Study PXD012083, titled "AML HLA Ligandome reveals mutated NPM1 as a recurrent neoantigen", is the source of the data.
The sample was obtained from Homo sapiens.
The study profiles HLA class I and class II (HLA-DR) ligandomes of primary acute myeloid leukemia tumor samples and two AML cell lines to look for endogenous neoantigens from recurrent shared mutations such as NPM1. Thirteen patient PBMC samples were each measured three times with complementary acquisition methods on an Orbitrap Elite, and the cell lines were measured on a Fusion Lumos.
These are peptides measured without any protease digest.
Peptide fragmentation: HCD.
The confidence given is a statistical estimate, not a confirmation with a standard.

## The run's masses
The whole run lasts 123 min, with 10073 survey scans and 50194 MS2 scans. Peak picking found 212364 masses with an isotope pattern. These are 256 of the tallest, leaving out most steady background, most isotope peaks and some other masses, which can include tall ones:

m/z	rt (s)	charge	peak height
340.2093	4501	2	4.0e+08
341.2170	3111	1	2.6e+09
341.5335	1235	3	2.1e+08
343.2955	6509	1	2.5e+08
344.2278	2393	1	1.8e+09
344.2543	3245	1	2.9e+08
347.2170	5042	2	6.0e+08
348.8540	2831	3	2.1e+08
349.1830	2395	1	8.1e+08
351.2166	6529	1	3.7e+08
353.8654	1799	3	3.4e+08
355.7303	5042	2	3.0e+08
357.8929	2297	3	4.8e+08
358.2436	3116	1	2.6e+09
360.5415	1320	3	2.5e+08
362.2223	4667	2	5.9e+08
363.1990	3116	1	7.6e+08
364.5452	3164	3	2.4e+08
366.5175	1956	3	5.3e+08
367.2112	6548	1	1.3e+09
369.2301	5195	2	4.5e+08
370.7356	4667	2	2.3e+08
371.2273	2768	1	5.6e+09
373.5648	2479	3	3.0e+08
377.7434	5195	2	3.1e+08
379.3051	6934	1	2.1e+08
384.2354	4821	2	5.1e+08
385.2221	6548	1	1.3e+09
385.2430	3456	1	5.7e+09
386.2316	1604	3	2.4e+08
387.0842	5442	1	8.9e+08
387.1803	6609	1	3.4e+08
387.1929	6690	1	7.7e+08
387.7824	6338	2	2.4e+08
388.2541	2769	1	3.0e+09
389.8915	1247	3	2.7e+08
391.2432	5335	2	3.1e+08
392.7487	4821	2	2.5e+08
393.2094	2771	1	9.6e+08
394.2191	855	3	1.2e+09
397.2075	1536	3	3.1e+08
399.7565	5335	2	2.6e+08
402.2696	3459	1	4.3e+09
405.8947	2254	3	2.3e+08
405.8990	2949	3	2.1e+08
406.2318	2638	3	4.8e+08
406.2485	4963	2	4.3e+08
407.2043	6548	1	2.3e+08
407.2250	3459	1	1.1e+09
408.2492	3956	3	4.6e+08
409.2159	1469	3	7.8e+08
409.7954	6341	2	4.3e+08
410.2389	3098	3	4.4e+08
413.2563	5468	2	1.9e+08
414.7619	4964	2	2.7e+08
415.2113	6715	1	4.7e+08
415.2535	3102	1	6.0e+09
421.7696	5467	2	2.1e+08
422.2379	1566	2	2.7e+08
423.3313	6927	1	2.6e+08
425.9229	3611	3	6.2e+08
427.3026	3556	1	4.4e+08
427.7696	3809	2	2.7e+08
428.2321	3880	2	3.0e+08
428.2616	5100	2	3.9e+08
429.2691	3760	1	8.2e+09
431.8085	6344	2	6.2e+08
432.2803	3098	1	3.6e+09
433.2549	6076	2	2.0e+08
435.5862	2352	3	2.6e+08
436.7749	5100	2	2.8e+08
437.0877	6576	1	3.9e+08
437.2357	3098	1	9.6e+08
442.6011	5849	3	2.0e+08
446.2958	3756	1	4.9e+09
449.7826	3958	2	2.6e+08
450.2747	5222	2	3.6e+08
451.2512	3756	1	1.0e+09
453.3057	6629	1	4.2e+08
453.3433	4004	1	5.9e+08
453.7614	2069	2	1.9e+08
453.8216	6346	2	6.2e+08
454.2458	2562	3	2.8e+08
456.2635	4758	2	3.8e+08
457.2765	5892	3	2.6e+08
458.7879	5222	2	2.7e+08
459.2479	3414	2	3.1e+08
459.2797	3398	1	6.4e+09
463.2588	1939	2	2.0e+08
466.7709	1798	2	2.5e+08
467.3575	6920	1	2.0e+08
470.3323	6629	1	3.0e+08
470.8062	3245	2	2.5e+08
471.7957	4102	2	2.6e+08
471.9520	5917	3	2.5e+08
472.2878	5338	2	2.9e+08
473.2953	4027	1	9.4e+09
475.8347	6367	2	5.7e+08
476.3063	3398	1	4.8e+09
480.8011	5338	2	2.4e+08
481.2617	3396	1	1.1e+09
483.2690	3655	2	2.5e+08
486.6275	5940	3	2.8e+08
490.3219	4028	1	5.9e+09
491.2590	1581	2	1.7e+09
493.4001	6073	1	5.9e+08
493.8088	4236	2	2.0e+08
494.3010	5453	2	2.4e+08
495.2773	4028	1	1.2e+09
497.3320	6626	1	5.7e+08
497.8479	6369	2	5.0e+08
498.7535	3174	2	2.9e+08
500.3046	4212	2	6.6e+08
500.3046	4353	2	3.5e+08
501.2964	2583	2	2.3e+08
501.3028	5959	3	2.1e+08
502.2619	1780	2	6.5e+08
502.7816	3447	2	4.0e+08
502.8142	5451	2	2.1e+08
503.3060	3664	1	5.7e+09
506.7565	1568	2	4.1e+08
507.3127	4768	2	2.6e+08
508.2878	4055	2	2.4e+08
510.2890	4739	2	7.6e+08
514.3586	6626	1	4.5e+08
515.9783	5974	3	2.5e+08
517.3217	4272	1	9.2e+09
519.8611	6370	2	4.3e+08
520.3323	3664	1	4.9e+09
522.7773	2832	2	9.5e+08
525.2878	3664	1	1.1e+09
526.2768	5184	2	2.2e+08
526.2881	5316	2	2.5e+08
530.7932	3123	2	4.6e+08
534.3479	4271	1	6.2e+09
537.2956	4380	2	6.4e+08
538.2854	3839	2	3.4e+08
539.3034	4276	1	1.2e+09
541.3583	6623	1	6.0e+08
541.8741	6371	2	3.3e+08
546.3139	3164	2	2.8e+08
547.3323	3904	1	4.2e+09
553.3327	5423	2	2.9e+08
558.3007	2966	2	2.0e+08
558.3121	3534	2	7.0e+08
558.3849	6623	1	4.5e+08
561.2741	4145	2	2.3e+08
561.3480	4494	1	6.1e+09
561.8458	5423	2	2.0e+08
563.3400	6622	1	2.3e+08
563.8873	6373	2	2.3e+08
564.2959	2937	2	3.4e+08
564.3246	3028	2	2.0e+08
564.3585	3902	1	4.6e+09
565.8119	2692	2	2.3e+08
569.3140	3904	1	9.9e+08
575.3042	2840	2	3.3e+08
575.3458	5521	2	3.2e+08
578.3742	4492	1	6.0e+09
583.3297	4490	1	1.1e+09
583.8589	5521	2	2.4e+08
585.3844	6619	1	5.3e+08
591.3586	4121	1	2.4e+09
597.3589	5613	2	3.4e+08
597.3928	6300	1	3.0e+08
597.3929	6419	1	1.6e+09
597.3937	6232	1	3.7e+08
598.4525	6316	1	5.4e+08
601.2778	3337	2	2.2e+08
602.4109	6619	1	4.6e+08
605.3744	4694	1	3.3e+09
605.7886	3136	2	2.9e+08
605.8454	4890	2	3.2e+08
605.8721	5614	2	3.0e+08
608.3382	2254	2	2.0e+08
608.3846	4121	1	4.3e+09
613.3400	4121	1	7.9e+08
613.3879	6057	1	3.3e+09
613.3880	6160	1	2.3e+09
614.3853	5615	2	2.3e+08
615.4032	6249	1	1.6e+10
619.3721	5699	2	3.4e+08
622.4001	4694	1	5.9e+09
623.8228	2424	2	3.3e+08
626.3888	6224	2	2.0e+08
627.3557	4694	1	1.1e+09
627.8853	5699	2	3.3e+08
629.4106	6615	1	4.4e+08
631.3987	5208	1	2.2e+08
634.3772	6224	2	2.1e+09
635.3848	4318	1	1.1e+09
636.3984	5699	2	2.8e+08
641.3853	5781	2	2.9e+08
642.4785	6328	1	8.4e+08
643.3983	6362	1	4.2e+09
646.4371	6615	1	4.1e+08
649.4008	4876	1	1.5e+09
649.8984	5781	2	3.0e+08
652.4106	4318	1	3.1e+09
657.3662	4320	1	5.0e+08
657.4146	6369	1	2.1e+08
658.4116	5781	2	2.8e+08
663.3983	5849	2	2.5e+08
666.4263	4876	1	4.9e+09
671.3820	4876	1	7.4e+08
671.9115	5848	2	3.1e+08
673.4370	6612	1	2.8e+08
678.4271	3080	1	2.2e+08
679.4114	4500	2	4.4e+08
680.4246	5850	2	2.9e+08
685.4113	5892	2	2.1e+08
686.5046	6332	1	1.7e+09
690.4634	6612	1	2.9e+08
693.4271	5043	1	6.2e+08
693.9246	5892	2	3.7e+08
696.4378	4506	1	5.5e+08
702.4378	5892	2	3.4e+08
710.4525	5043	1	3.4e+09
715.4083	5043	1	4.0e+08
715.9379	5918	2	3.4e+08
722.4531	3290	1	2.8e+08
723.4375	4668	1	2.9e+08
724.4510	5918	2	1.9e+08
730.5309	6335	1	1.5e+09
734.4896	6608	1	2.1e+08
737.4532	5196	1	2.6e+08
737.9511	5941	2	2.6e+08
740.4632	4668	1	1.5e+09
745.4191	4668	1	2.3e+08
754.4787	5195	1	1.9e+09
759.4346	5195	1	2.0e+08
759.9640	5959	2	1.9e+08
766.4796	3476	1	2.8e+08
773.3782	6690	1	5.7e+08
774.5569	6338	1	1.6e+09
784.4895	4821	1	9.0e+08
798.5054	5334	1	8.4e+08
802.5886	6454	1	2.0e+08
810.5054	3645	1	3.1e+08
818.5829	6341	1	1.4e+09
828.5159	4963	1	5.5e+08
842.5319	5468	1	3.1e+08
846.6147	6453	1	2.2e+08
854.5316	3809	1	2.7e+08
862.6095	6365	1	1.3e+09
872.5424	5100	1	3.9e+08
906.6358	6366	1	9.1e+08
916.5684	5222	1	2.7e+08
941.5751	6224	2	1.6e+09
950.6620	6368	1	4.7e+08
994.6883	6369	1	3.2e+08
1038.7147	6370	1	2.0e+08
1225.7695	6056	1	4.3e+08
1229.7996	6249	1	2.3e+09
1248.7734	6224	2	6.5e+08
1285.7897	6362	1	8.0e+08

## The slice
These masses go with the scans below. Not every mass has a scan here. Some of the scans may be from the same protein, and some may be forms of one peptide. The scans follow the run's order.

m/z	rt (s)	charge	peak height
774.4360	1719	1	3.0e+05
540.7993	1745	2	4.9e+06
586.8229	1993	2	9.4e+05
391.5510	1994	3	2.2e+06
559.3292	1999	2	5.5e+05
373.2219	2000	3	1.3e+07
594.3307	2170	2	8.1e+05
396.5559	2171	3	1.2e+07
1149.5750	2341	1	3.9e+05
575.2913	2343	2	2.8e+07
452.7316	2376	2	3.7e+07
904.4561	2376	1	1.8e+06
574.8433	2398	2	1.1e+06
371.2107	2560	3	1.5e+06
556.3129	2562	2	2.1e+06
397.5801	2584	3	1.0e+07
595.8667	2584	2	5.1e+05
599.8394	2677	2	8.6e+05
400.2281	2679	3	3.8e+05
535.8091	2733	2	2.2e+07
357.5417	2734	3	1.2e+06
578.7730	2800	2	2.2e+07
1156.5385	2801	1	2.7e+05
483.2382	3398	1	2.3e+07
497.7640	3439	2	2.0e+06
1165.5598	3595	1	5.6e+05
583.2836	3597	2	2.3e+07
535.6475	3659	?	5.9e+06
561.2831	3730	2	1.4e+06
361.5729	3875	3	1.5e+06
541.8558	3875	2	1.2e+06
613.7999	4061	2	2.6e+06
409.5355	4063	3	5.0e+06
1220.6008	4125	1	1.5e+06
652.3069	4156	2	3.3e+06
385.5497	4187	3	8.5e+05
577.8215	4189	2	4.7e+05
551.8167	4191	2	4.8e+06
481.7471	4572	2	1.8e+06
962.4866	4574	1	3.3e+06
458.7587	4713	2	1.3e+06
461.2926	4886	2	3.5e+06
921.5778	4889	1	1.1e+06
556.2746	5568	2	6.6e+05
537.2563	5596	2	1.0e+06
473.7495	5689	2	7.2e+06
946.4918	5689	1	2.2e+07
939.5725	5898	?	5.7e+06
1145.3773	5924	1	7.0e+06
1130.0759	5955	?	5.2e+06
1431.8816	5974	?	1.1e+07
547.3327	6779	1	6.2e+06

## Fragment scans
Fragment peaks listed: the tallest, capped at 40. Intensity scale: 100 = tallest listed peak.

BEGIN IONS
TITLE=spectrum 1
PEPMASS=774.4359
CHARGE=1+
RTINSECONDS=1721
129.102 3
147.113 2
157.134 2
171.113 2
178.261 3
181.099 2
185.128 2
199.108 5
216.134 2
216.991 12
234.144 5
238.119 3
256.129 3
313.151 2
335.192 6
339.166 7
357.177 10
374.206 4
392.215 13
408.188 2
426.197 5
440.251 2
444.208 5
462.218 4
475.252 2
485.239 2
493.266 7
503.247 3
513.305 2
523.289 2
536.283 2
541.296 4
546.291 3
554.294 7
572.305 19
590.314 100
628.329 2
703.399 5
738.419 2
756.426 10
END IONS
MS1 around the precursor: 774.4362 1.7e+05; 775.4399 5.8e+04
Peak assignments: 147.113 = y1; 234.144 = y2; 335.192 = y3; 392.215 = y4; 493.266 = y5; 590.314 = y6; 703.399 = y7; 185.128 = b2; 440.251 = b5; 541.296 = b6; 628.329 = b7; 129.102 = y1-H2O; 216.134 = y2-H2O; 374.206 = y4-H2O; 475.252 = y5-H2O; 572.305 = y6-H2O; 523.289 = b6-H2O; 157.134 = a2; 513.305 = a6; 756.426 = precursor-H2O; 171.113 = PT-CO internal; 199.108 = PT internal; 238.119 = PTG-H2O internal; 256.129 = PTG internal; 357.177 = PTGT internal; 444.208 = PTGTS internal
Sequence: ALPTGTSK
Confidence: very strong, 99%

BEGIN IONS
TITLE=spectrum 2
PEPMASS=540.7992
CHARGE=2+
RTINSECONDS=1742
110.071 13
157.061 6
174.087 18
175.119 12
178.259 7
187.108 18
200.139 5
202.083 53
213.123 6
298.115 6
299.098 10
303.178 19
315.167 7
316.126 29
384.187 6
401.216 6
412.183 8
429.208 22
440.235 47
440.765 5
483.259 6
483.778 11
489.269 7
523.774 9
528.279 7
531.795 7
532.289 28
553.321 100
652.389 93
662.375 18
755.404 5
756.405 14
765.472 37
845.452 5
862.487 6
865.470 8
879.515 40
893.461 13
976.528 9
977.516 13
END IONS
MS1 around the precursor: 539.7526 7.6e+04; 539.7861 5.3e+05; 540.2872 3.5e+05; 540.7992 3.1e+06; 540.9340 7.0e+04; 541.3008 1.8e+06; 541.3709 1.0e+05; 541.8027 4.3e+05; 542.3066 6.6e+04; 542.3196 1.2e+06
Peak assignments: 175.119 = y1; 303.178 = y2; 440.235 = y3; 553.321 = y4; 652.389 = y5; 765.472 = y6; 879.515 = y7; 483.778 = y8^2; 202.083 = b2; 316.126 = b3; 429.208 = b4; 528.279 = b5; 862.487 = y7-NH3; 298.115 = b3-H2O; 299.098 = b3-NH3; 412.183 = b4-NH3; 174.087 = a2; 401.216 = a4; 531.795 = precursor-H2O^2; 532.289 = precursor-NH3^2; 315.167 = SNL internal; 110.071 = immonium H
Sequence: NSNLVIHQR
Confidence: weak, 50%
Could also be: NSNLVLHQR - weak, 50%
The I/L forms fit the peaks equally well.

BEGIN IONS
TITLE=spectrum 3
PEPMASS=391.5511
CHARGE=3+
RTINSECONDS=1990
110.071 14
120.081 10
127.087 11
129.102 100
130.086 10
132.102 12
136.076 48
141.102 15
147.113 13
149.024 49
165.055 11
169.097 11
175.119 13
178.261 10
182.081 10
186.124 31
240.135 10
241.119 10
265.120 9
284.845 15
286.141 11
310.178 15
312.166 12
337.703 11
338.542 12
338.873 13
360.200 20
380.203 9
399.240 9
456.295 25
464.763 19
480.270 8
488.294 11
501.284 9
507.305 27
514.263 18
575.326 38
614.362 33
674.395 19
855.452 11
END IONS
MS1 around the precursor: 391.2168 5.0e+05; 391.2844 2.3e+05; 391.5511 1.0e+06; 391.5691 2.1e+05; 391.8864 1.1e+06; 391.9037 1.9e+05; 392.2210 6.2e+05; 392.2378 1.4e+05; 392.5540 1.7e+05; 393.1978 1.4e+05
Peak assignments: 175.119 = y1; 360.200 = y3; 488.294 = y4; 575.326 = y5; 674.395 = y6; 337.703 = y6^2; 480.270 = y9^2; 186.124 = a2; 286.141 = VAD internal
Sequence: NVADVVSKGQR
Confidence: very strong, 99%

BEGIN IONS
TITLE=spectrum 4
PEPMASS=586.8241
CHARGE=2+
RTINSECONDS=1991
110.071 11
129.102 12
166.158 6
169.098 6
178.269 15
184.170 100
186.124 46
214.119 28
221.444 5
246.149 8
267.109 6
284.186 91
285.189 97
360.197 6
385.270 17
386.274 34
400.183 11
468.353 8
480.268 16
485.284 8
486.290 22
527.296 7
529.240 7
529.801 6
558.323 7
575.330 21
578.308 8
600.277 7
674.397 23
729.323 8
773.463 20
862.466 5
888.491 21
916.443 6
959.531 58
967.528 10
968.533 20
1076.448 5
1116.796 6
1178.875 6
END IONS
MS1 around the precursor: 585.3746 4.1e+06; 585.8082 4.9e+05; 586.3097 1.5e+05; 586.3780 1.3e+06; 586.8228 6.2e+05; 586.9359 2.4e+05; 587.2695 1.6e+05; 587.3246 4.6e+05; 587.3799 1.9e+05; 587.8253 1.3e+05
The same neutral mass as scan 3, at another charge and at about the same time. Recurring here: that scan's y3, y5, y6 and y9^2.
Peak assignments: 360.197 = y3; 575.330 = y5; 674.397 = y6; 773.463 = y7; 888.491 = y8; 959.531 = y9; 480.268 = y9^2; 529.801 = y10^2; 214.119 = b2; 400.183 = b4; 186.124 = a2; 578.308 = precursor-NH3^2
Sequence: NVADVVSKGQR
Confidence: very strong, 99%

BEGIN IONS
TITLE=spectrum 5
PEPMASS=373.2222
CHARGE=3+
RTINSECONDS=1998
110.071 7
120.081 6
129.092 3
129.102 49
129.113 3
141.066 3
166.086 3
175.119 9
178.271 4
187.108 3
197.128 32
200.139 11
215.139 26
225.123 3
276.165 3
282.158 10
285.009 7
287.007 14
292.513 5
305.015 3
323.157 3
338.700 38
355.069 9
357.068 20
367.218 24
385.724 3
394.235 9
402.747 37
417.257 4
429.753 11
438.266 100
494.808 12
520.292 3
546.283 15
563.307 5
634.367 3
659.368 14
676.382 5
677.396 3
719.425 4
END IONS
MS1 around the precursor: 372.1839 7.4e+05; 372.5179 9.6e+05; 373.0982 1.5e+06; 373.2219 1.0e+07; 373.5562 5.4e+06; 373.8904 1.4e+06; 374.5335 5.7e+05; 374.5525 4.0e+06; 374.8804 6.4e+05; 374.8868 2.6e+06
Peak assignments: 175.119 = y1; 276.165 = y2; 563.307 = y4; 282.158 = y4^2; 338.700 = y5^2; 402.747 = y6^2; 438.266 = y7^2; 292.513 = y7^3; 494.808 = y8^2; 546.283 = y4-NH3; 659.368 = y5-NH3; 394.235 = y6-NH3^2; 429.753 = y7-NH3^2; 225.123 = b2-H2O; 215.139 = a2; 367.218 = precursor-H2O^3; 200.139 = AK internal; 129.113 = immonium R
Sequence: ELAKIMRTR
Confidence: very strong, 99%

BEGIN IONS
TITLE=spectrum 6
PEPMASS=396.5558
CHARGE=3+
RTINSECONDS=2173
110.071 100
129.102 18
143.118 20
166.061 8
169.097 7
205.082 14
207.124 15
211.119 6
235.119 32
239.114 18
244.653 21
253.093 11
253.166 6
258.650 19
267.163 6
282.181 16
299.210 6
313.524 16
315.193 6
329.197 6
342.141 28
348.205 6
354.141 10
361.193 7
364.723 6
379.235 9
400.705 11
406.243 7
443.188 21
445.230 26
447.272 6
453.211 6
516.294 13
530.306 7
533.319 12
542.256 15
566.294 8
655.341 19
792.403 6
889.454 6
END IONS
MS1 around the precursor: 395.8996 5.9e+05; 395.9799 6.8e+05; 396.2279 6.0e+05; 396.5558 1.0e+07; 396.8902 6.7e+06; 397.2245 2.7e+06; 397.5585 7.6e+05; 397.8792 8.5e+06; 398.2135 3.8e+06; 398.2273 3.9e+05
Peak assignments: 205.082 = y2; 342.141 = y3; 443.188 = y4; 542.256 = y5; 655.341 = y6; 792.403 = y7; 889.454 = y8; 445.230 = y8^2; 299.210 = b3; 533.319 = b5; 267.163 = b5^2; 169.097 = b2-NH3; 282.181 = b3-NH3; 379.235 = b4-NH3; 516.294 = b5-NH3; 258.650 = b5-NH3^2; 315.193 = b6-NH3^2; 364.723 = b7-NH3^2; 207.124 = PH-CO internal; 211.119 = TH-CO internal; 235.119 = PH internal; 239.114 = TH internal; 253.093 = HD internal; 348.205 = IPH internal; 354.141 = THD internal; 447.272 = PHLV internal; 453.211 = VTHD internal; 110.071 = immonium H
Sequence: KGIPHLVTHDA
Confidence: very strong, 99%

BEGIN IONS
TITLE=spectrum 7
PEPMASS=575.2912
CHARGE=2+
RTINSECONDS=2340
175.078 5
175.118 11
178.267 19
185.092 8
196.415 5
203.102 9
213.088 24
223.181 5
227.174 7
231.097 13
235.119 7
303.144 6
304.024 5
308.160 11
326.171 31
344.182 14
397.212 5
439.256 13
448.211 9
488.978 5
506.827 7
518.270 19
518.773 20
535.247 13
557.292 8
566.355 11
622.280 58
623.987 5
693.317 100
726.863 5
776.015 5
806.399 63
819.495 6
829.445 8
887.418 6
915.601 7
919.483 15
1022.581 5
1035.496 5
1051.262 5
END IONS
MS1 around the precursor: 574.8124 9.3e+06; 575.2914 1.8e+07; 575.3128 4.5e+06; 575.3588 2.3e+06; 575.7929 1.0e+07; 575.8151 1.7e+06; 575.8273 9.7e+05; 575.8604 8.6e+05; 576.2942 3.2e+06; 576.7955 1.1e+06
Peak assignments: 175.118 = y1; 448.211 = y4; 535.247 = y5; 622.280 = y6; 693.317 = y7; 806.399 = y8; 919.483 = y9; 231.097 = b2; 344.182 = b3; 213.088 = b2-H2O; 326.171 = b3-H2O; 439.256 = b4-H2O; 203.102 = a2; 227.174 = IL internal
Sequence: ETILASSGTDR
Confidence: very strong, 99%

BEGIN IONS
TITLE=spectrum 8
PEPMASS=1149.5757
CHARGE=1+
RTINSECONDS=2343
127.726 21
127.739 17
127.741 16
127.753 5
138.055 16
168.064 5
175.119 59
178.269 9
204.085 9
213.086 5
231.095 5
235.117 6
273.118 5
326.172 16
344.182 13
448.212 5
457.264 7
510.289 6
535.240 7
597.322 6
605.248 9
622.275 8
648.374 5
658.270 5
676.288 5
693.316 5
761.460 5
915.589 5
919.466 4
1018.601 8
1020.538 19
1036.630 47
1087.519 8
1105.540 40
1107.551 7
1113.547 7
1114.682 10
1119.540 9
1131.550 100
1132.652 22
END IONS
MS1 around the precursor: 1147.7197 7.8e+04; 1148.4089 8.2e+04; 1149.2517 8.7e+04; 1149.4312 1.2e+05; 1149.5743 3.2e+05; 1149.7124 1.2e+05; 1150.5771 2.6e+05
Same neutral mass as scan 7, in a different charge state and at about the same time. Recurring here: scan 7's b2, b3, y1, y4, y5, y6, y7 and y9.
Peak assignments: 175.119 = y1; 448.212 = y4; 535.240 = y5; 622.275 = y6; 693.316 = y7; 919.466 = y9; 1020.538 = y10; 231.095 = b2; 344.182 = b3; 457.264 = b4; 605.248 = y6-NH3; 676.288 = y7-NH3; 510.289 = b5-H2O; 597.322 = b6-H2O; 1131.550 = precursor-H2O
Sequence: ETILASSGTDR
Confidence: very strong, 99%

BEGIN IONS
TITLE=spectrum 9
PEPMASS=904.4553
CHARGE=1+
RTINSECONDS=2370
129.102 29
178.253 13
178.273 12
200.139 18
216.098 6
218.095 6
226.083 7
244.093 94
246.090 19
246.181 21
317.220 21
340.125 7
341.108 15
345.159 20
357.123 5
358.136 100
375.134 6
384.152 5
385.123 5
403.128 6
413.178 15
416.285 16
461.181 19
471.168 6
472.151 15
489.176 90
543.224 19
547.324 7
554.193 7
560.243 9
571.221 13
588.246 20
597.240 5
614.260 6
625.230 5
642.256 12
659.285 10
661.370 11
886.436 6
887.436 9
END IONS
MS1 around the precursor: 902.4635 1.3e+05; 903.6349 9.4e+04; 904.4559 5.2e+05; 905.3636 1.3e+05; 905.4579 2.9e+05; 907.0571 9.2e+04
Peak assignments: 246.181 = y2; 317.220 = y3; 416.285 = y4; 547.324 = y5; 661.370 = y6; 244.093 = b2; 358.136 = b3; 489.176 = b4; 588.246 = b5; 659.285 = b6; 471.168 = b4-H2O; 472.151 = b4-NH3; 571.221 = b5-NH3; 642.256 = b6-NH3; 216.098 = a2; 461.181 = a4; 887.436 = precursor-NH3; 200.139 = AK internal; 218.095 = NM-CO internal; 246.090 = NM internal; 345.159 = NMV internal; 357.123 = ENM-H2O internal; 375.134 = ENM internal
Sequence: NENMVAKV
Confidence: very strong, 99%

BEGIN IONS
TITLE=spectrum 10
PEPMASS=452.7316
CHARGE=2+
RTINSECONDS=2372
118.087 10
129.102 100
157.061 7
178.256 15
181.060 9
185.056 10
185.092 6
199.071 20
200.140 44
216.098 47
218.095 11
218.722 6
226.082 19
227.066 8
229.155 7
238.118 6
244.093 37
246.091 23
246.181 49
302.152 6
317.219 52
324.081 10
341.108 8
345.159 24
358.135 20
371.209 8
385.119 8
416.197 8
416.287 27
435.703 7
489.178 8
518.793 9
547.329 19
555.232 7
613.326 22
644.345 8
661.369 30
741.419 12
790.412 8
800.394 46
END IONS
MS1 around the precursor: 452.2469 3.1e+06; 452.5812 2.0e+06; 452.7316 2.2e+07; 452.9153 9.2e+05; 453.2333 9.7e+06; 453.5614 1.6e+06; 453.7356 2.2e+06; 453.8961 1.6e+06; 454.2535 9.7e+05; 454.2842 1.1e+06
Same neutral mass as scan 9, in a different charge state and at about the same time. Recurring here: scan 9's b2, b3, b4, y2, y3, y4, y5 and y6.
Peak assignments: 118.087 = y1; 246.181 = y2; 317.219 = y3; 416.287 = y4; 547.329 = y5; 661.369 = y6; 790.412 = y7; 244.093 = b2; 358.135 = b3; 489.178 = b4; 229.155 = y2-NH3; 644.345 = y6-NH3; 226.082 = b2-H2O; 227.066 = b2-NH3; 341.108 = b3-NH3; 216.098 = a2; 200.140 = AK internal; 218.095 = NM-CO internal; 246.091 = NM internal; 302.152 = MVA internal; 345.159 = NMV internal; 416.197 = NMVA internal
Sequence: NENMVAKV
Confidence: very strong, 99%

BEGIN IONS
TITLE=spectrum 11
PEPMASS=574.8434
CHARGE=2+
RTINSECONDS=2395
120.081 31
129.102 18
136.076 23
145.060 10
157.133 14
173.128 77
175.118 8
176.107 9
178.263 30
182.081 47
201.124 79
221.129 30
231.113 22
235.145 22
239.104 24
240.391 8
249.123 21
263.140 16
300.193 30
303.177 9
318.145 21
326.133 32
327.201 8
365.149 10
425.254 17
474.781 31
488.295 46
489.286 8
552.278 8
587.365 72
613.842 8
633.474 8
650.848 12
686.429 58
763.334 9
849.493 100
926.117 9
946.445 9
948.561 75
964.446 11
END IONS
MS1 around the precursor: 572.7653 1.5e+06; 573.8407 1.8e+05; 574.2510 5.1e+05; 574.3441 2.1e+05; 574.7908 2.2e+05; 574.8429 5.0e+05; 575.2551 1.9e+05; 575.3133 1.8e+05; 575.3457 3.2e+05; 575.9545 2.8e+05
Peak assignments: 175.118 = y1; 303.177 = y3; 488.295 = y5; 587.365 = y6; 686.429 = y7; 849.493 = y8; 425.254 = y8^2; 948.561 = y9; 474.781 = y9^2; 201.124 = b2; 300.193 = b3; 173.128 = a2; 235.145 = VY-CO internal; 263.140 = VY internal; 136.076 = immonium Y
Sequence: TVVYVVGKAGR
Confidence: very strong, 99%

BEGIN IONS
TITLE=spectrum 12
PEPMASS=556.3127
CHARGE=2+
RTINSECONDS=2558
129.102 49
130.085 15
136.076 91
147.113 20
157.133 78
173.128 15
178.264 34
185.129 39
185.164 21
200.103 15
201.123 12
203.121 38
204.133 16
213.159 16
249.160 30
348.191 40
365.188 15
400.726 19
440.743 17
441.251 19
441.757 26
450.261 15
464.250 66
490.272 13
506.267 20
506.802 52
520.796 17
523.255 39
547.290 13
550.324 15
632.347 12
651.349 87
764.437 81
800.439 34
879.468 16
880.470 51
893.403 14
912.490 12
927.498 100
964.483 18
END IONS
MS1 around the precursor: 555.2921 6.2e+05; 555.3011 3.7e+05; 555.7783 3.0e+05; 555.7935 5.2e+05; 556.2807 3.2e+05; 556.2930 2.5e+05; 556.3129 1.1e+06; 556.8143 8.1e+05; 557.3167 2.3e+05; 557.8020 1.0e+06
Peak assignments: 147.113 = y1; 204.133 = y2; 523.255 = y5; 651.349 = y6; 764.437 = y7; 927.498 = y8; 464.250 = y8^2; 520.796 = y9^2; 185.129 = b2; 348.191 = b3; 129.102 = y1-H2O; 130.085 = y1-NH3; 157.133 = a2; 136.076 = immonium Y
Sequence: ALYIKSTMGK
Confidence: very strong, 99%

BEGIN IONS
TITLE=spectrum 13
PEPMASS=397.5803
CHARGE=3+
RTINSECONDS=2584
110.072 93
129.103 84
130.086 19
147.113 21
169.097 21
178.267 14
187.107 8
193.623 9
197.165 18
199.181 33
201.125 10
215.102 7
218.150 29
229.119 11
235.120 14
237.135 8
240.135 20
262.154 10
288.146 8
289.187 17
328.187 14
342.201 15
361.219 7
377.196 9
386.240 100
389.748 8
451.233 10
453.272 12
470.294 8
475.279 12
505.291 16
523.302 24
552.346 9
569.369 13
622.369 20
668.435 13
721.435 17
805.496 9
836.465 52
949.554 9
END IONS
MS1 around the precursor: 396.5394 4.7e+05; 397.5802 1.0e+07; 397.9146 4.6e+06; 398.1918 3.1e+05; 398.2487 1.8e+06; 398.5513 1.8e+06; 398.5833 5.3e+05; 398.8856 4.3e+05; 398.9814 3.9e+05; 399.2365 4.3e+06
Peak assignments: 147.113 = y1; 218.150 = y2; 289.187 = y3; 386.240 = y4; 193.623 = y4^2; 523.302 = y5; 262.154 = y5^2; 622.369 = y6; 721.435 = y7; 361.219 = y7^2; 836.465 = y8; 949.554 = y9; 475.279 = y9^2; 470.294 = b4; 569.369 = b5; 668.435 = b6; 805.496 = b7; 129.103 = y1-H2O; 130.086 = y1-NH3; 201.125 = y2-NH3; 453.272 = b4-NH3; 552.346 = b5-NH3; 169.097 = PA internal; 187.107 = DV-CO internal; 215.102 = DV internal; 229.119 = LD internal; 235.120 = HP internal; 237.135 = VH internal; 240.135 = PAA internal; 328.187 = LDV internal; 342.201 = LLD internal; 377.196 = HPAA internal; 451.233 = DVVH internal; 110.072 = immonium H
Sequence: KLLDVVHPAAK
Confidence: very strong, 99%

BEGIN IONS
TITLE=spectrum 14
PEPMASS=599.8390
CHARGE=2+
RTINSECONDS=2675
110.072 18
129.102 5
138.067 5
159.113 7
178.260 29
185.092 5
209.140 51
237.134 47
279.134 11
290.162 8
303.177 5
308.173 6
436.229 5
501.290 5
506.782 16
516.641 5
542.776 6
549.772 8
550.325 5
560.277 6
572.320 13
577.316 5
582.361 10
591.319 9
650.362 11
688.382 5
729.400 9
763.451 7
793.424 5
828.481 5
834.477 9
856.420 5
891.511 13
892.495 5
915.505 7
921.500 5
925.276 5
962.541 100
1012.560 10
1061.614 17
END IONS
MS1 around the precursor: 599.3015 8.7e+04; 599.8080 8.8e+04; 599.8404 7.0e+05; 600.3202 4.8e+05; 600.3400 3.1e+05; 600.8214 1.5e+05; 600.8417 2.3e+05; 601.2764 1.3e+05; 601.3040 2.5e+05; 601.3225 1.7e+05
Peak assignments: 303.177 = y2; 650.362 = y5; 763.451 = y6; 891.511 = y7; 962.541 = y8; 1061.614 = y9; 237.134 = b2; 308.173 = b3; 436.229 = b4; 290.162 = b3-H2O; 209.140 = a2; 591.319 = precursor-NH3^2; 110.072 = immonium H
Sequence: HVAQIYAIRQ
Confidence: very strong, 99%

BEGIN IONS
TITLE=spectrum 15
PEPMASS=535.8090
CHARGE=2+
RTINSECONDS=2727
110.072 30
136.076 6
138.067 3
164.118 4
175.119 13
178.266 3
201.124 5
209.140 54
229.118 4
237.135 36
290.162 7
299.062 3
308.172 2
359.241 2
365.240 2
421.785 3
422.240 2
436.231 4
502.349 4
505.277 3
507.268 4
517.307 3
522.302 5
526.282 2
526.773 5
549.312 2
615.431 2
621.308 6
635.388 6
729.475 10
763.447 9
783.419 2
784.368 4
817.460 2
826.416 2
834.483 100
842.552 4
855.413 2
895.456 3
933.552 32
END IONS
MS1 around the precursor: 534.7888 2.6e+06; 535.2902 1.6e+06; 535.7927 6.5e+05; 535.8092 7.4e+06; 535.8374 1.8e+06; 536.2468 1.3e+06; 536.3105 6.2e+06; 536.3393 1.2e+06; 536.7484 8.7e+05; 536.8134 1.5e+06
Against scan 14, the neutral mass is about 128.06 Da lighter. The peaks in common include scan 14's b2, b3 and b4. Moved by the same mass: scan 14's y2 to 175.119 (y1 here), y5 to 522.302 (y4 here), y6 to 635.388 (y5 here), y7 to 763.447 (y6 here), y8 to 834.483 (y7 here).
Peak assignments: 175.119 = y1; 359.241 = y3; 522.302 = y4; 635.388 = y5; 763.447 = y6; 834.483 = y7; 933.552 = y8; 237.135 = b2; 308.172 = b3; 436.231 = b4; 549.312 = b5; 783.419 = b7; 505.277 = y4-NH3; 817.460 = y7-NH3; 290.162 = b3-H2O; 209.140 = a2; 110.072 = immonium H; 136.076 = immonium Y
Sequence: HVAQIYAIR
Confidence: very strong, 99%

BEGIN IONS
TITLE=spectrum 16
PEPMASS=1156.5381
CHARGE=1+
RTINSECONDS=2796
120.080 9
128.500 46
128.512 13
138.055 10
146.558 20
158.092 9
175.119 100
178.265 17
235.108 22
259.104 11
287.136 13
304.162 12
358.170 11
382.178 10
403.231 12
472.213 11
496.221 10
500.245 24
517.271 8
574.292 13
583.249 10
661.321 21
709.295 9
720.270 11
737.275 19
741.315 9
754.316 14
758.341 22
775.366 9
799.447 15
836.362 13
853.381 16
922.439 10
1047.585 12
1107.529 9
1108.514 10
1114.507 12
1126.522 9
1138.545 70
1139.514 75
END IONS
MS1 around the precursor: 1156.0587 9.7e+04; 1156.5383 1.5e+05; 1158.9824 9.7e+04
Peak assignments: 175.119 = y1; 304.162 = y2; 403.231 = y3; 517.271 = y4; 574.292 = y5; 661.321 = y6; 775.366 = y7; 922.439 = y8; 235.108 = b2; 382.178 = b3; 496.221 = b4; 583.249 = b5; 754.316 = b7; 853.381 = b8; 758.341 = y7-NH3; 737.275 = b7-NH3; 836.362 = b8-NH3; 1138.545 = precursor-H2O; 1139.514 = precursor-NH3; 259.104 = NSG internal; 358.170 = SGNV internal; 120.080 = immonium F
Sequence: YAFNSGNVER
Confidence: very strong, 99%

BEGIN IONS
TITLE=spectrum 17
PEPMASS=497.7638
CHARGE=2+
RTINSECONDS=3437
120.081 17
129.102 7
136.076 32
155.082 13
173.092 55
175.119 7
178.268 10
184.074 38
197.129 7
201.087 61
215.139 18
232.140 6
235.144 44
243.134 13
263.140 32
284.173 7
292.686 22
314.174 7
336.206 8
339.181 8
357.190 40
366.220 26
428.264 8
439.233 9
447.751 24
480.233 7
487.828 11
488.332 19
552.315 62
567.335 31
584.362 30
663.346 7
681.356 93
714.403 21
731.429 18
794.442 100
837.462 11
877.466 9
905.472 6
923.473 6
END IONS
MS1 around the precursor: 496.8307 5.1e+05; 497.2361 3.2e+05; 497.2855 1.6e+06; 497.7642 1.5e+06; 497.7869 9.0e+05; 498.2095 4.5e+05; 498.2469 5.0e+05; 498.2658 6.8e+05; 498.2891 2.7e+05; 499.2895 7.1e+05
Peak assignments: 439.233 = y3; 552.315 = y4; 681.356 = y5; 794.442 = y6; 923.473 = y7; 201.087 = b2; 314.174 = b3; 663.346 = y5-H2O; 905.472 = y7-H2O; 173.092 = a2; 215.139 = EI-CO internal; 243.134 = EI internal; 136.076 = immonium Y
Sequence: AEIEIRTY
Confidence: very strong, 99%

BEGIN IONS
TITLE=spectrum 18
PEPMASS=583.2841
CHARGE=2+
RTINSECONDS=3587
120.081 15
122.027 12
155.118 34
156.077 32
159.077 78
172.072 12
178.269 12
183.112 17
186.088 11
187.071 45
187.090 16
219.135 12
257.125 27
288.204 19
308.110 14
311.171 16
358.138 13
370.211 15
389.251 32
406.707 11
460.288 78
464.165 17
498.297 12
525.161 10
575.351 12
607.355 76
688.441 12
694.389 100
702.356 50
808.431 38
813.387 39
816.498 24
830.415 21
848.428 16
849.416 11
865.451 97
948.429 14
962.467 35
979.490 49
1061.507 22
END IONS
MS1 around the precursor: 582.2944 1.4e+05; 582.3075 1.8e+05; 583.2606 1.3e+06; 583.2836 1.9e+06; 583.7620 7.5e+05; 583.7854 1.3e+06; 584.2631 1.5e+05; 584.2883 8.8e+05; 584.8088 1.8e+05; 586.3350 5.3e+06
Peak assignments: 288.204 = y2; 389.251 = y3; 460.288 = y4; 607.355 = y5; 694.389 = y6; 808.431 = y7; 865.451 = y8; 979.490 = y9; 187.071 = b2; 358.138 = b4; 848.428 = y8-NH3; 962.467 = y9-NH3; 159.077 = a2; 172.072 = NG internal; 186.088 = AN internal; 120.081 = immonium F
Sequence: DANGNSFATRL
Confidence: weak, 50%
Could also be: DANGNSFATRI - weak, 50%
The I/L forms fit the peaks equally well.

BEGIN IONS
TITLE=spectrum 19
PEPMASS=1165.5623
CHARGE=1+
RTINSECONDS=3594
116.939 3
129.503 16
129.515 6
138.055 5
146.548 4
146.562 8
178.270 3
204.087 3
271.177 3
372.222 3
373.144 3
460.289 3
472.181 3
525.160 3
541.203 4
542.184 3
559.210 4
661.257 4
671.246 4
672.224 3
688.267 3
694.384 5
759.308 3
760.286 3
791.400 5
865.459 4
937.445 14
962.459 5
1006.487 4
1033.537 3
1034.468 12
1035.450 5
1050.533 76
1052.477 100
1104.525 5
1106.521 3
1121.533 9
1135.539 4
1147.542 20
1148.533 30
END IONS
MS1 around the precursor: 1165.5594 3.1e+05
Peak assignments: 460.289 = y4; 694.384 = y6; 865.459 = y8; 1050.533 = y10; 472.181 = b5; 559.210 = b6; 1034.468 = b10; 791.400 = y7-NH3; 962.459 = y9-NH3; 541.203 = b6-H2O; 542.184 = b6-NH3; 688.267 = b7-H2O; 759.308 = b8-H2O; 760.286 = b8-NH3; 1147.542 = precursor-H2O; 1148.533 = precursor-NH3
Sequence: DANGNSFATRL
Confidence: weak, 50%
Could also be: DANGNSFATRI - weak, 50%
The I/L forms fit the peaks equally well.

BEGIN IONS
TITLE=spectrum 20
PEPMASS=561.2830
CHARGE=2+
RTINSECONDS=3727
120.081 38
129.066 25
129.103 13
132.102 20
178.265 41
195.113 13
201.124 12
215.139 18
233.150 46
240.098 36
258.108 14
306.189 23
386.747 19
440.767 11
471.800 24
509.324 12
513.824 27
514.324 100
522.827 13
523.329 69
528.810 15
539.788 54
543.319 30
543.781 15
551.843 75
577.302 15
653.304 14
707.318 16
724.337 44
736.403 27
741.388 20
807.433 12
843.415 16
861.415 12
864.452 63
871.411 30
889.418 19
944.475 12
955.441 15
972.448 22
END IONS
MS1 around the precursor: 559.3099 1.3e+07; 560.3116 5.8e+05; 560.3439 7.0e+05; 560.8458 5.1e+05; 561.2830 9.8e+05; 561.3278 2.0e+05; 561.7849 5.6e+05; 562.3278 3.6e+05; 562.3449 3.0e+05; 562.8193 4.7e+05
Peak assignments: 132.102 = y1; 233.150 = y2; 736.403 = y6; 864.452 = y7; 258.108 = b2; 889.418 = b7; 215.139 = y2-H2O; 240.098 = b2-H2O; 653.304 = b5-H2O; 724.337 = b6-H2O; 871.411 = b7-H2O; 972.448 = b8-H2O; 120.081 = immonium F
Sequence: EQQERAFTL
Confidence: very strong, 99%

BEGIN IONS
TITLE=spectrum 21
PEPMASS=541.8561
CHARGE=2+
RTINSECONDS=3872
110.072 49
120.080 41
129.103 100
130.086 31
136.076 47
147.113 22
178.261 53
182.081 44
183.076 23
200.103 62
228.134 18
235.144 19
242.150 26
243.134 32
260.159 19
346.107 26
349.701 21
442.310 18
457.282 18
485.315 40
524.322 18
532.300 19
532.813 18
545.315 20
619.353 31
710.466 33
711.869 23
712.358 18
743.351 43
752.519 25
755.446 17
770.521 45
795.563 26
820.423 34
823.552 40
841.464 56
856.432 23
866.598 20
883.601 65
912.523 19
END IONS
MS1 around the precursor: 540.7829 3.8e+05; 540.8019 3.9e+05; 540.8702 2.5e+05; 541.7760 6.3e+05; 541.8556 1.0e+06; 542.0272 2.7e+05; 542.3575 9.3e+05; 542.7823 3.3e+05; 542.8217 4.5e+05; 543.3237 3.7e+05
Peak assignments: 260.159 = y2; 770.521 = y6; 883.601 = y7; 442.310 = y7^2; 200.103 = b2; 710.466 = b6; 823.552 = b7; 242.150 = y2-H2O; 243.134 = y2-NH3; 866.598 = y7-NH3; 183.076 = b2-NH3
Sequence: AQLLRKIQL
Confidence: very strong, 99%

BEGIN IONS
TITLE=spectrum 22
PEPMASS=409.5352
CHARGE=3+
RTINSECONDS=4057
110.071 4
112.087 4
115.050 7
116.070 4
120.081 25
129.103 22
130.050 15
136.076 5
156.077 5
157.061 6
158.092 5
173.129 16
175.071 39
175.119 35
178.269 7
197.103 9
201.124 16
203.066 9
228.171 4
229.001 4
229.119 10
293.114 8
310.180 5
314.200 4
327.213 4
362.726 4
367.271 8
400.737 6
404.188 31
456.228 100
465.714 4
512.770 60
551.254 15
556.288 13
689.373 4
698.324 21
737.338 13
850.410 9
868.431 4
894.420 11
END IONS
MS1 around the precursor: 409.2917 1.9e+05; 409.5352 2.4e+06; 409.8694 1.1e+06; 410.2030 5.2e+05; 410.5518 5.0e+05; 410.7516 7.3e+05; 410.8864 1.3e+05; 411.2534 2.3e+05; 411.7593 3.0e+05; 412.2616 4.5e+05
Peak assignments: 175.119 = y1; 404.188 = y4; 551.254 = y5; 698.324 = y6; 456.228 = y8^2; 512.770 = y9^2; 556.288 = y10^2; 203.066 = b2; 158.092 = y1-NH3; 894.420 = y8-NH3; 175.071 = a2; 115.050 = GG internal; 173.129 = SI-CO internal; 201.124 = SI internal; 327.213 = IGR internal; 112.087 = immonium R-NH3; 120.081 = immonium F
Sequence: DSIGRFFGGDR
Confidence: very strong, 99%

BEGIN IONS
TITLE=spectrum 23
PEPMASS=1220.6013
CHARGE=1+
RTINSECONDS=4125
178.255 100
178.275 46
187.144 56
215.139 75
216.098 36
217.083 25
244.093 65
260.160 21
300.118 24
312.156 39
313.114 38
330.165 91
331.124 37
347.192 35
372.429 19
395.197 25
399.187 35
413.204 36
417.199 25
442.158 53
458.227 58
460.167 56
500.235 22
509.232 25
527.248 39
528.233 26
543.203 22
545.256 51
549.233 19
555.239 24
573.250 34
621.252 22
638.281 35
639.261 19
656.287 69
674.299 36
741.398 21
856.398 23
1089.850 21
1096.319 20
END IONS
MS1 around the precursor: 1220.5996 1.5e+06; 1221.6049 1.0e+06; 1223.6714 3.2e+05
Peak assignments: 260.160 = y2; 347.192 = y3; 215.139 = b2; 330.165 = b3; 458.227 = b4; 545.256 = b5; 674.299 = b6; 527.248 = b5-H2O; 528.233 = b5-NH3; 656.287 = b6-H2O; 856.398 = b8-H2O; 187.144 = a2; 313.114 = DQS-H2O internal; 331.124 = DQS internal; 417.199 = SELS internal; 460.167 = DQSE internal
Sequence: TIDQSELSSQL
Confidence: very strong, 99%

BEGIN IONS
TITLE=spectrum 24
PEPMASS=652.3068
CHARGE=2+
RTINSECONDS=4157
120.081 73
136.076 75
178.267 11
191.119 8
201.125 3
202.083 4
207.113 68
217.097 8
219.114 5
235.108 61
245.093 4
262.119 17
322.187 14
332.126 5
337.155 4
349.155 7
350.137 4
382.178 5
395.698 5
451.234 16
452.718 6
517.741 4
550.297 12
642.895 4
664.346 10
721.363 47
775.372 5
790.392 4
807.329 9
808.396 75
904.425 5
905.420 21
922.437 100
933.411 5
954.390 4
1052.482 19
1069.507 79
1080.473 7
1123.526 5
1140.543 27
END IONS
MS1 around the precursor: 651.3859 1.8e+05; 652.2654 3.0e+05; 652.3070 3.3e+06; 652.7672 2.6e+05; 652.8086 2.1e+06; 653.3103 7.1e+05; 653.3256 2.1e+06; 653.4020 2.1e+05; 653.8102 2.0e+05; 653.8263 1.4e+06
Compared with scan 16, this peptide measures about 147.07 Da heavier. Recurring here: scan 16's b2 and b3. Moved by the same mass: that scan's y1 to 322.187 (y2 here), y2 to 451.234 (y3 here), y3 to 550.297 (y4 here), y4 to 664.346 (y5 here), y5 to 721.363 (y6 here).
Peak assignments: 322.187 = y2; 451.234 = y3; 550.297 = y4; 664.346 = y5; 721.363 = y6; 808.396 = y7; 922.437 = y8; 1069.507 = y9; 1140.543 = y10; 235.108 = b2; 382.178 = b3; 790.392 = y7-H2O; 395.698 = y7-H2O^2; 904.425 = y8-H2O; 905.420 = y8-NH3; 452.718 = y8-H2O^2; 1052.482 = y9-NH3; 1123.526 = y10-NH3; 217.097 = b2-H2O; 207.113 = a2; 191.119 = AF-CO internal; 202.083 = NS internal; 219.114 = AF internal; 262.119 = FN internal; 120.081 = immonium F; 136.076 = immonium Y
Sequence: YAFNSGNVERF
Confidence: very strong, 99%

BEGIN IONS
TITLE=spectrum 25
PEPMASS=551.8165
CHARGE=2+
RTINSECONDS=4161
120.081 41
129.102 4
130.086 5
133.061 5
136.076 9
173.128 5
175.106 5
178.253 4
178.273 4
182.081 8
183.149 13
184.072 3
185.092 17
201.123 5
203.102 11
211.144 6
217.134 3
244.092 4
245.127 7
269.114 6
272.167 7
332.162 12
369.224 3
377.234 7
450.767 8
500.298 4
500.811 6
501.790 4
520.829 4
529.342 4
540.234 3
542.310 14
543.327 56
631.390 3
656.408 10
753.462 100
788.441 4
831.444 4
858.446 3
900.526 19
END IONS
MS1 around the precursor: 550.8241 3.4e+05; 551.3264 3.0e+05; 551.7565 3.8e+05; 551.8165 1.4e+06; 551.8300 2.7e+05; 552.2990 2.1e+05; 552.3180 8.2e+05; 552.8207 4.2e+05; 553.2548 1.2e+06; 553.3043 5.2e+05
Peak assignments: 543.327 = y5; 272.167 = y5^2; 656.408 = y6; 753.462 = y7; 377.234 = y7^2; 900.526 = y8; 450.767 = y8^2; 203.102 = b2; 185.092 = b2-H2O; 332.162 = b3-H2O; 175.106 = a2; 183.149 = PL-CO internal; 211.144 = PL internal; 217.134 = FP-CO internal; 245.127 = FP internal; 120.081 = immonium F
Sequence: TTFPLPVATR
Confidence: strong, 90%

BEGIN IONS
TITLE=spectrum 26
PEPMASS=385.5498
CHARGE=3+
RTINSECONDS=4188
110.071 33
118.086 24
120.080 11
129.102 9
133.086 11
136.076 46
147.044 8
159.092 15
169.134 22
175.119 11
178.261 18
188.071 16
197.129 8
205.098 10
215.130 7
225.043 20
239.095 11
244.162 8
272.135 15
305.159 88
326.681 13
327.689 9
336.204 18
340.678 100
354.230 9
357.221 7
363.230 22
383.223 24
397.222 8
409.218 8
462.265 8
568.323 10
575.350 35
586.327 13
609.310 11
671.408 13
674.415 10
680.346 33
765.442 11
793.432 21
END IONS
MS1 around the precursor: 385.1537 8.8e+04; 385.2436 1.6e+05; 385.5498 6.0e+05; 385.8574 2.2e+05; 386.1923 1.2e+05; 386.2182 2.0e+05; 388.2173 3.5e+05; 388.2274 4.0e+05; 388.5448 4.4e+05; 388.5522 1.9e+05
Peak assignments: 118.086 = y1; 357.221 = b3; 609.310 = b5; 305.159 = b5^2; 680.346 = b6; 340.678 = b6^2; 793.432 = b7; 397.222 = b7^2; 765.442 = a7; 110.071 = immonium H
Sequence: RSLHDAIMIV
Confidence: very strong, 99%

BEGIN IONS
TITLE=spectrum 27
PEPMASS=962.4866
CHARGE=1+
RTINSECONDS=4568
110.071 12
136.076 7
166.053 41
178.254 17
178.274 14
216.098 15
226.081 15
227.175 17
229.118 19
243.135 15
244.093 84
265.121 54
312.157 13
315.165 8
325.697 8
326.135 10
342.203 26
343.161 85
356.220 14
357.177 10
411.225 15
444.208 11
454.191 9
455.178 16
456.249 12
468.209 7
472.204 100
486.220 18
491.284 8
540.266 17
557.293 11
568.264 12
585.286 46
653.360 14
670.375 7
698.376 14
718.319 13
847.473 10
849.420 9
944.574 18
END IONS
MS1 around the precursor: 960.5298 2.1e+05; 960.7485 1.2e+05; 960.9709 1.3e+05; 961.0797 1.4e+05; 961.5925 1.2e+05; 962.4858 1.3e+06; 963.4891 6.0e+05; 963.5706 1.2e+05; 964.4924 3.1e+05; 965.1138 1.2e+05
Peak assignments: 166.053 = y1; 265.121 = y2; 491.284 = y4; 244.093 = b2; 343.161 = b3; 472.204 = b4; 585.286 = b5; 698.376 = b6; 454.191 = b4-H2O; 455.178 = b4-NH3; 568.264 = b5-NH3; 216.098 = a2; 315.165 = a3; 444.208 = a4; 557.293 = a5; 670.375 = a6; 227.175 = LL internal; 229.118 = EV internal; 243.135 = EL internal; 342.203 = VEL internal; 356.220 = ELL internal
Sequence: NEVELLVM(ox)
Confidence: very strong, 99%

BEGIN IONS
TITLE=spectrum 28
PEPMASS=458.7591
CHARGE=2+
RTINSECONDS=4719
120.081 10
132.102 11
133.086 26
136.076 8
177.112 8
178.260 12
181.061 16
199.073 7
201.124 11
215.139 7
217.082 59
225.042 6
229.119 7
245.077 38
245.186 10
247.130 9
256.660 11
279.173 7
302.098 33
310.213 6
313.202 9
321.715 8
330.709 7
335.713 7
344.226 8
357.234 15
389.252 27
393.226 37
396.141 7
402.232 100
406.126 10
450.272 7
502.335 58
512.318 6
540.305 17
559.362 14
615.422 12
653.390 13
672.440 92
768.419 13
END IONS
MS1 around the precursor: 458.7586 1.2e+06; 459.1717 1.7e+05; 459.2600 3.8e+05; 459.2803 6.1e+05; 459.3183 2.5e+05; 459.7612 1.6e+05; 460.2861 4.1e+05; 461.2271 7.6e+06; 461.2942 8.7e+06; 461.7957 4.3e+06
Peak assignments: 132.102 = y1; 389.252 = y3; 502.335 = y4; 615.422 = y5; 672.440 = y6; 245.077 = b2; 302.098 = b3; 217.082 = a2; 215.139 = LT internal
Sequence: DEGLLTRL
Confidence: very strong, 99%

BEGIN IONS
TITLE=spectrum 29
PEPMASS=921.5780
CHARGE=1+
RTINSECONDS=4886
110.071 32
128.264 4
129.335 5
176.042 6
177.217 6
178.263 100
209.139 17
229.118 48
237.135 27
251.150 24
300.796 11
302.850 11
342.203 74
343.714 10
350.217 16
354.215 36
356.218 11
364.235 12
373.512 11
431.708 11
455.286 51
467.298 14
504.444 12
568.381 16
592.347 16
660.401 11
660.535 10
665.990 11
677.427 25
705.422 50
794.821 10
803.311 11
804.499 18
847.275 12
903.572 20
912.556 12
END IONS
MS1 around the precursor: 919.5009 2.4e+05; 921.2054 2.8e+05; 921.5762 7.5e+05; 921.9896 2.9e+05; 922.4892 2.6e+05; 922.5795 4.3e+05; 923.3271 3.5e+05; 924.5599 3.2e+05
Peak assignments: 354.215 = y3; 467.298 = y4; 229.118 = b2; 342.203 = b3; 455.286 = b4; 804.499 = b7; 903.572 = precursor-H2O; 209.139 = HV-CO internal; 237.135 = HV internal; 251.150 = LH internal; 350.217 = LHV internal; 356.218 = EII internal; 364.235 = ILH internal; 110.071 = immonium H
Sequence: VEIILHVV
Confidence: very strong, 99%

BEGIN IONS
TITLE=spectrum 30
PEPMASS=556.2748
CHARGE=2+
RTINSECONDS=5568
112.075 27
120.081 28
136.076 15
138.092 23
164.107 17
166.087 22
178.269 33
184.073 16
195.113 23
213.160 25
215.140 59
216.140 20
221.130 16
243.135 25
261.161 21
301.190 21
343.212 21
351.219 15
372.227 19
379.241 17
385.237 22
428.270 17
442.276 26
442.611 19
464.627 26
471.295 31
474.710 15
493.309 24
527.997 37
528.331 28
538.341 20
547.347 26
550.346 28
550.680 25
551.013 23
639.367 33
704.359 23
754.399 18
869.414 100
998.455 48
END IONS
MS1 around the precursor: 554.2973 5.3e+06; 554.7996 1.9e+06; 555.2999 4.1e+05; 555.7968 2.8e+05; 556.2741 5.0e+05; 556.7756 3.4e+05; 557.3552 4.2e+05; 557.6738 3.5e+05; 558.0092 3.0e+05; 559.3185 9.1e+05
Peak assignments: 166.087 = y1; 639.367 = y5; 754.399 = y6; 869.414 = y7; 998.455 = y8; 243.135 = b2; 261.161 = y2-H2O; 215.140 = a2; 120.081 = immonium F
Sequence: LEDDGFRLF
Confidence: very strong, 99%

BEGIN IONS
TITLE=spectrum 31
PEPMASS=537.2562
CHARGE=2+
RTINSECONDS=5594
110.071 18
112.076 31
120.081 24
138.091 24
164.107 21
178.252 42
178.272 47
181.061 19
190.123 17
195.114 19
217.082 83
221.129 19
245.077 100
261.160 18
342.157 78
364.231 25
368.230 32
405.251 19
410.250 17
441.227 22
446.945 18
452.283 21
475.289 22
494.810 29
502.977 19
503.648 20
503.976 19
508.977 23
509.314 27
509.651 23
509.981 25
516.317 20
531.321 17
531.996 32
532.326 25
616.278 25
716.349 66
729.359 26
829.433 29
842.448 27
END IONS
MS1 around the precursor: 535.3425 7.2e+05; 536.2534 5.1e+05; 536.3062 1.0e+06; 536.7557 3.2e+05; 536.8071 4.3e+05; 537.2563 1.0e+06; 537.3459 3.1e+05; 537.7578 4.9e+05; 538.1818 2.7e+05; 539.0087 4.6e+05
Peak assignments: 342.157 = y2; 441.227 = y3; 716.349 = y5; 829.433 = y6; 245.077 = b2; 217.082 = a2; 110.071 = immonium H; 120.081 = immonium F
Sequence: DEIFQVHW
Confidence: strong, 95%

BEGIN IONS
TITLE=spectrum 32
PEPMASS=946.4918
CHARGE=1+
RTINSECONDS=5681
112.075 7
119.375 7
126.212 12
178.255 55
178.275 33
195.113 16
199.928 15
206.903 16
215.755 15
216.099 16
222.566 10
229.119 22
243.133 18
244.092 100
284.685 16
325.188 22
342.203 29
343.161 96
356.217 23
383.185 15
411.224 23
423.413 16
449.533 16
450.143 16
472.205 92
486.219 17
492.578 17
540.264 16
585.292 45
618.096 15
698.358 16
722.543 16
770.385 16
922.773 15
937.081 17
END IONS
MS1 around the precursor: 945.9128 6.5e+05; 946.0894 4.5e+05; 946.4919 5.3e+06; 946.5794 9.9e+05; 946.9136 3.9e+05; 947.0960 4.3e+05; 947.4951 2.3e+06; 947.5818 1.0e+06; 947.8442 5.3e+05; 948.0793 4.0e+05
Compared with scan 27, the neutral mass is about 15.99 Da lighter. Recurring here: that scan's b2, b3, b4 and b5.
Peak assignments: 244.092 = b2; 343.161 = b3; 472.205 = b4; 585.292 = b5; 698.358 = b6; 216.099 = a2; 229.119 = EV internal; 243.133 = EL internal; 342.203 = VEL internal; 356.217 = ELL internal
Sequence: NEVELLVM
Confidence: strong, 95%

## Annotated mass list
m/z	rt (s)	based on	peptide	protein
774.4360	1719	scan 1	ALPTGTSK	SIAH1
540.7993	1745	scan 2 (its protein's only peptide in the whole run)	NSNLVIHQR (I or L uncertain)	ZNF544 (or a close relative) (rests on one peptide)
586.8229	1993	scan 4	NVADVVSKGQR	DHX8
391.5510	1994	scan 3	NVADVVSKGQR	DHX8
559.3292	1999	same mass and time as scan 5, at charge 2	ELAKIMRTR	VPS53
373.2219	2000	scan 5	ELAKIMRTR	VPS53
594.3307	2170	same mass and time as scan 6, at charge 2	KGIPHLVTHDA	RPS4X (or a close relative)
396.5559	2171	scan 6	KGIPHLVTHDA	RPS4X (or a close relative)
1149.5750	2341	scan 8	ETILASSGTDR	RBBP7 (or a close relative)
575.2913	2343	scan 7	ETILASSGTDR	RBBP7 (or a close relative)
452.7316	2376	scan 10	NENMVAKV	RPL10A
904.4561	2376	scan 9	NENMVAKV	RPL10A
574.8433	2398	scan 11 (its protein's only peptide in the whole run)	TVVYVVGKAGR	HELB (rests on one peptide)
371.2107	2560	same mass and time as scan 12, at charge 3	ALYIKSTMGK	RPL10A
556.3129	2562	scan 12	ALYIKSTMGK	RPL10A
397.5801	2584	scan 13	KLLDVVHPAAK	CCT7
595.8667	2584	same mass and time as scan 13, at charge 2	KLLDVVHPAAK	CCT7
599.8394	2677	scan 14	HVAQIYAIRQ	RPS16
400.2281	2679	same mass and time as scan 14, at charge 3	HVAQIYAIRQ	RPS16
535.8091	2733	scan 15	HVAQIYAIR	RPS16
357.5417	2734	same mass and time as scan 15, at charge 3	HVAQIYAIR	RPS16
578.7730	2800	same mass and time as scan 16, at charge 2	YAFNSGNVER	PSMD13
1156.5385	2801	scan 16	YAFNSGNVER	PSMD13
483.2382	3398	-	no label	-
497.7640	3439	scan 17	AEIEIRTY	VPS13A
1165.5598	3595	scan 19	DANGNSFATRL (I or L uncertain)	RPS4X (or a close relative)
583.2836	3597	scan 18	DANGNSFATRL (I or L uncertain)	RPS4X (or a close relative)
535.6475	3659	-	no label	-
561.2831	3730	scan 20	EQQERAFTL	PSMD13
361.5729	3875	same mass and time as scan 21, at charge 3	AQLLRKIQL	PSMD13
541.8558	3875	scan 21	AQLLRKIQL	PSMD13
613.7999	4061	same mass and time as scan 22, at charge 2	DSIGRFFGGDR	MBP
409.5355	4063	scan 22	DSIGRFFGGDR	MBP
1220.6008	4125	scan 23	TIDQSELSSQL	TOX4
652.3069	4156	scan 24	YAFNSGNVERF	PSMD13
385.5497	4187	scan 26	RSLHDAIMIV	CCT7
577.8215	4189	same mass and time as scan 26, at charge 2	RSLHDAIMIV	CCT7
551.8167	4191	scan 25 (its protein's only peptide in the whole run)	TTFPLPVATR	EVI5L (rests on one peptide)
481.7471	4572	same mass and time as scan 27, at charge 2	NEVELLVM(ox)	PSMD13
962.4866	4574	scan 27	NEVELLVM(ox)	PSMD13
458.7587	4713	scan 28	DEGLLTRL	DHX8
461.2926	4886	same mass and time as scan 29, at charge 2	VEIILHVV	PSMD13
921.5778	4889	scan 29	VEIILHVV	PSMD13
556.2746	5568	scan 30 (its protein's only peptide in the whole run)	LEDDGFRLF	CUSTOS (rests on one peptide)
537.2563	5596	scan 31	DEIFQVHW	RBBP7
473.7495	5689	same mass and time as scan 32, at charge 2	NEVELLVM	PSMD13
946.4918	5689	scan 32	NEVELLVM	PSMD13
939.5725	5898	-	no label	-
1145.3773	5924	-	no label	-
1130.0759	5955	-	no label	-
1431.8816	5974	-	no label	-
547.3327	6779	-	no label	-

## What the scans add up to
- Scans 3, 4 and 28: 2 peptides of ATP-dependent RNA helicase DHX8 (DHX8, Q14562). These scans cover residues 308-318 and 969-976 of its 1220 residues.
- Scans 6, 18 and 19: 2 peptides of Small ribosomal subunit protein eS4, X isoform (RPS4X, P62701). These scans cover residues 134-144 and 212-222 of its 263 residues. Each could also come from a close relative.
- Scans 7, 8 and 31: 2 peptides of Histone-binding protein RBBP7 (RBBP7, Q16576). These scans cover residues 317-324 and 329-339 of its 425 residues. 1 of the peptides could also come from a close relative.
- Scans 9, 10 and 12: 2 peptides of Large ribosomal subunit protein uL1 (RPL10A, P62906). These scans cover residues 141-148 and 203-212 of its 217 residues.
- Scans 13 and 26: 2 peptides of T-complex protein 1 subunit eta (CCT7, Q99832). These scans cover residues 67-77 and 387-396 of its 543 residues.
- Scans 14 and 15: 2 peptides of Small ribosomal subunit protein uS9 (RPS16, P62249). These scans cover residues 77-86 of its 146 residues.
- Scans 16, 20, 21, 24, 27, 29 and 32: 6 peptides of 26S proteasome non-ATPase regulatory subunit 13 (PSMD13, Q9UNM6). These scans cover residues 77-84, 192-200, 238-248, 266-274 and 305-312 of its 376 residues.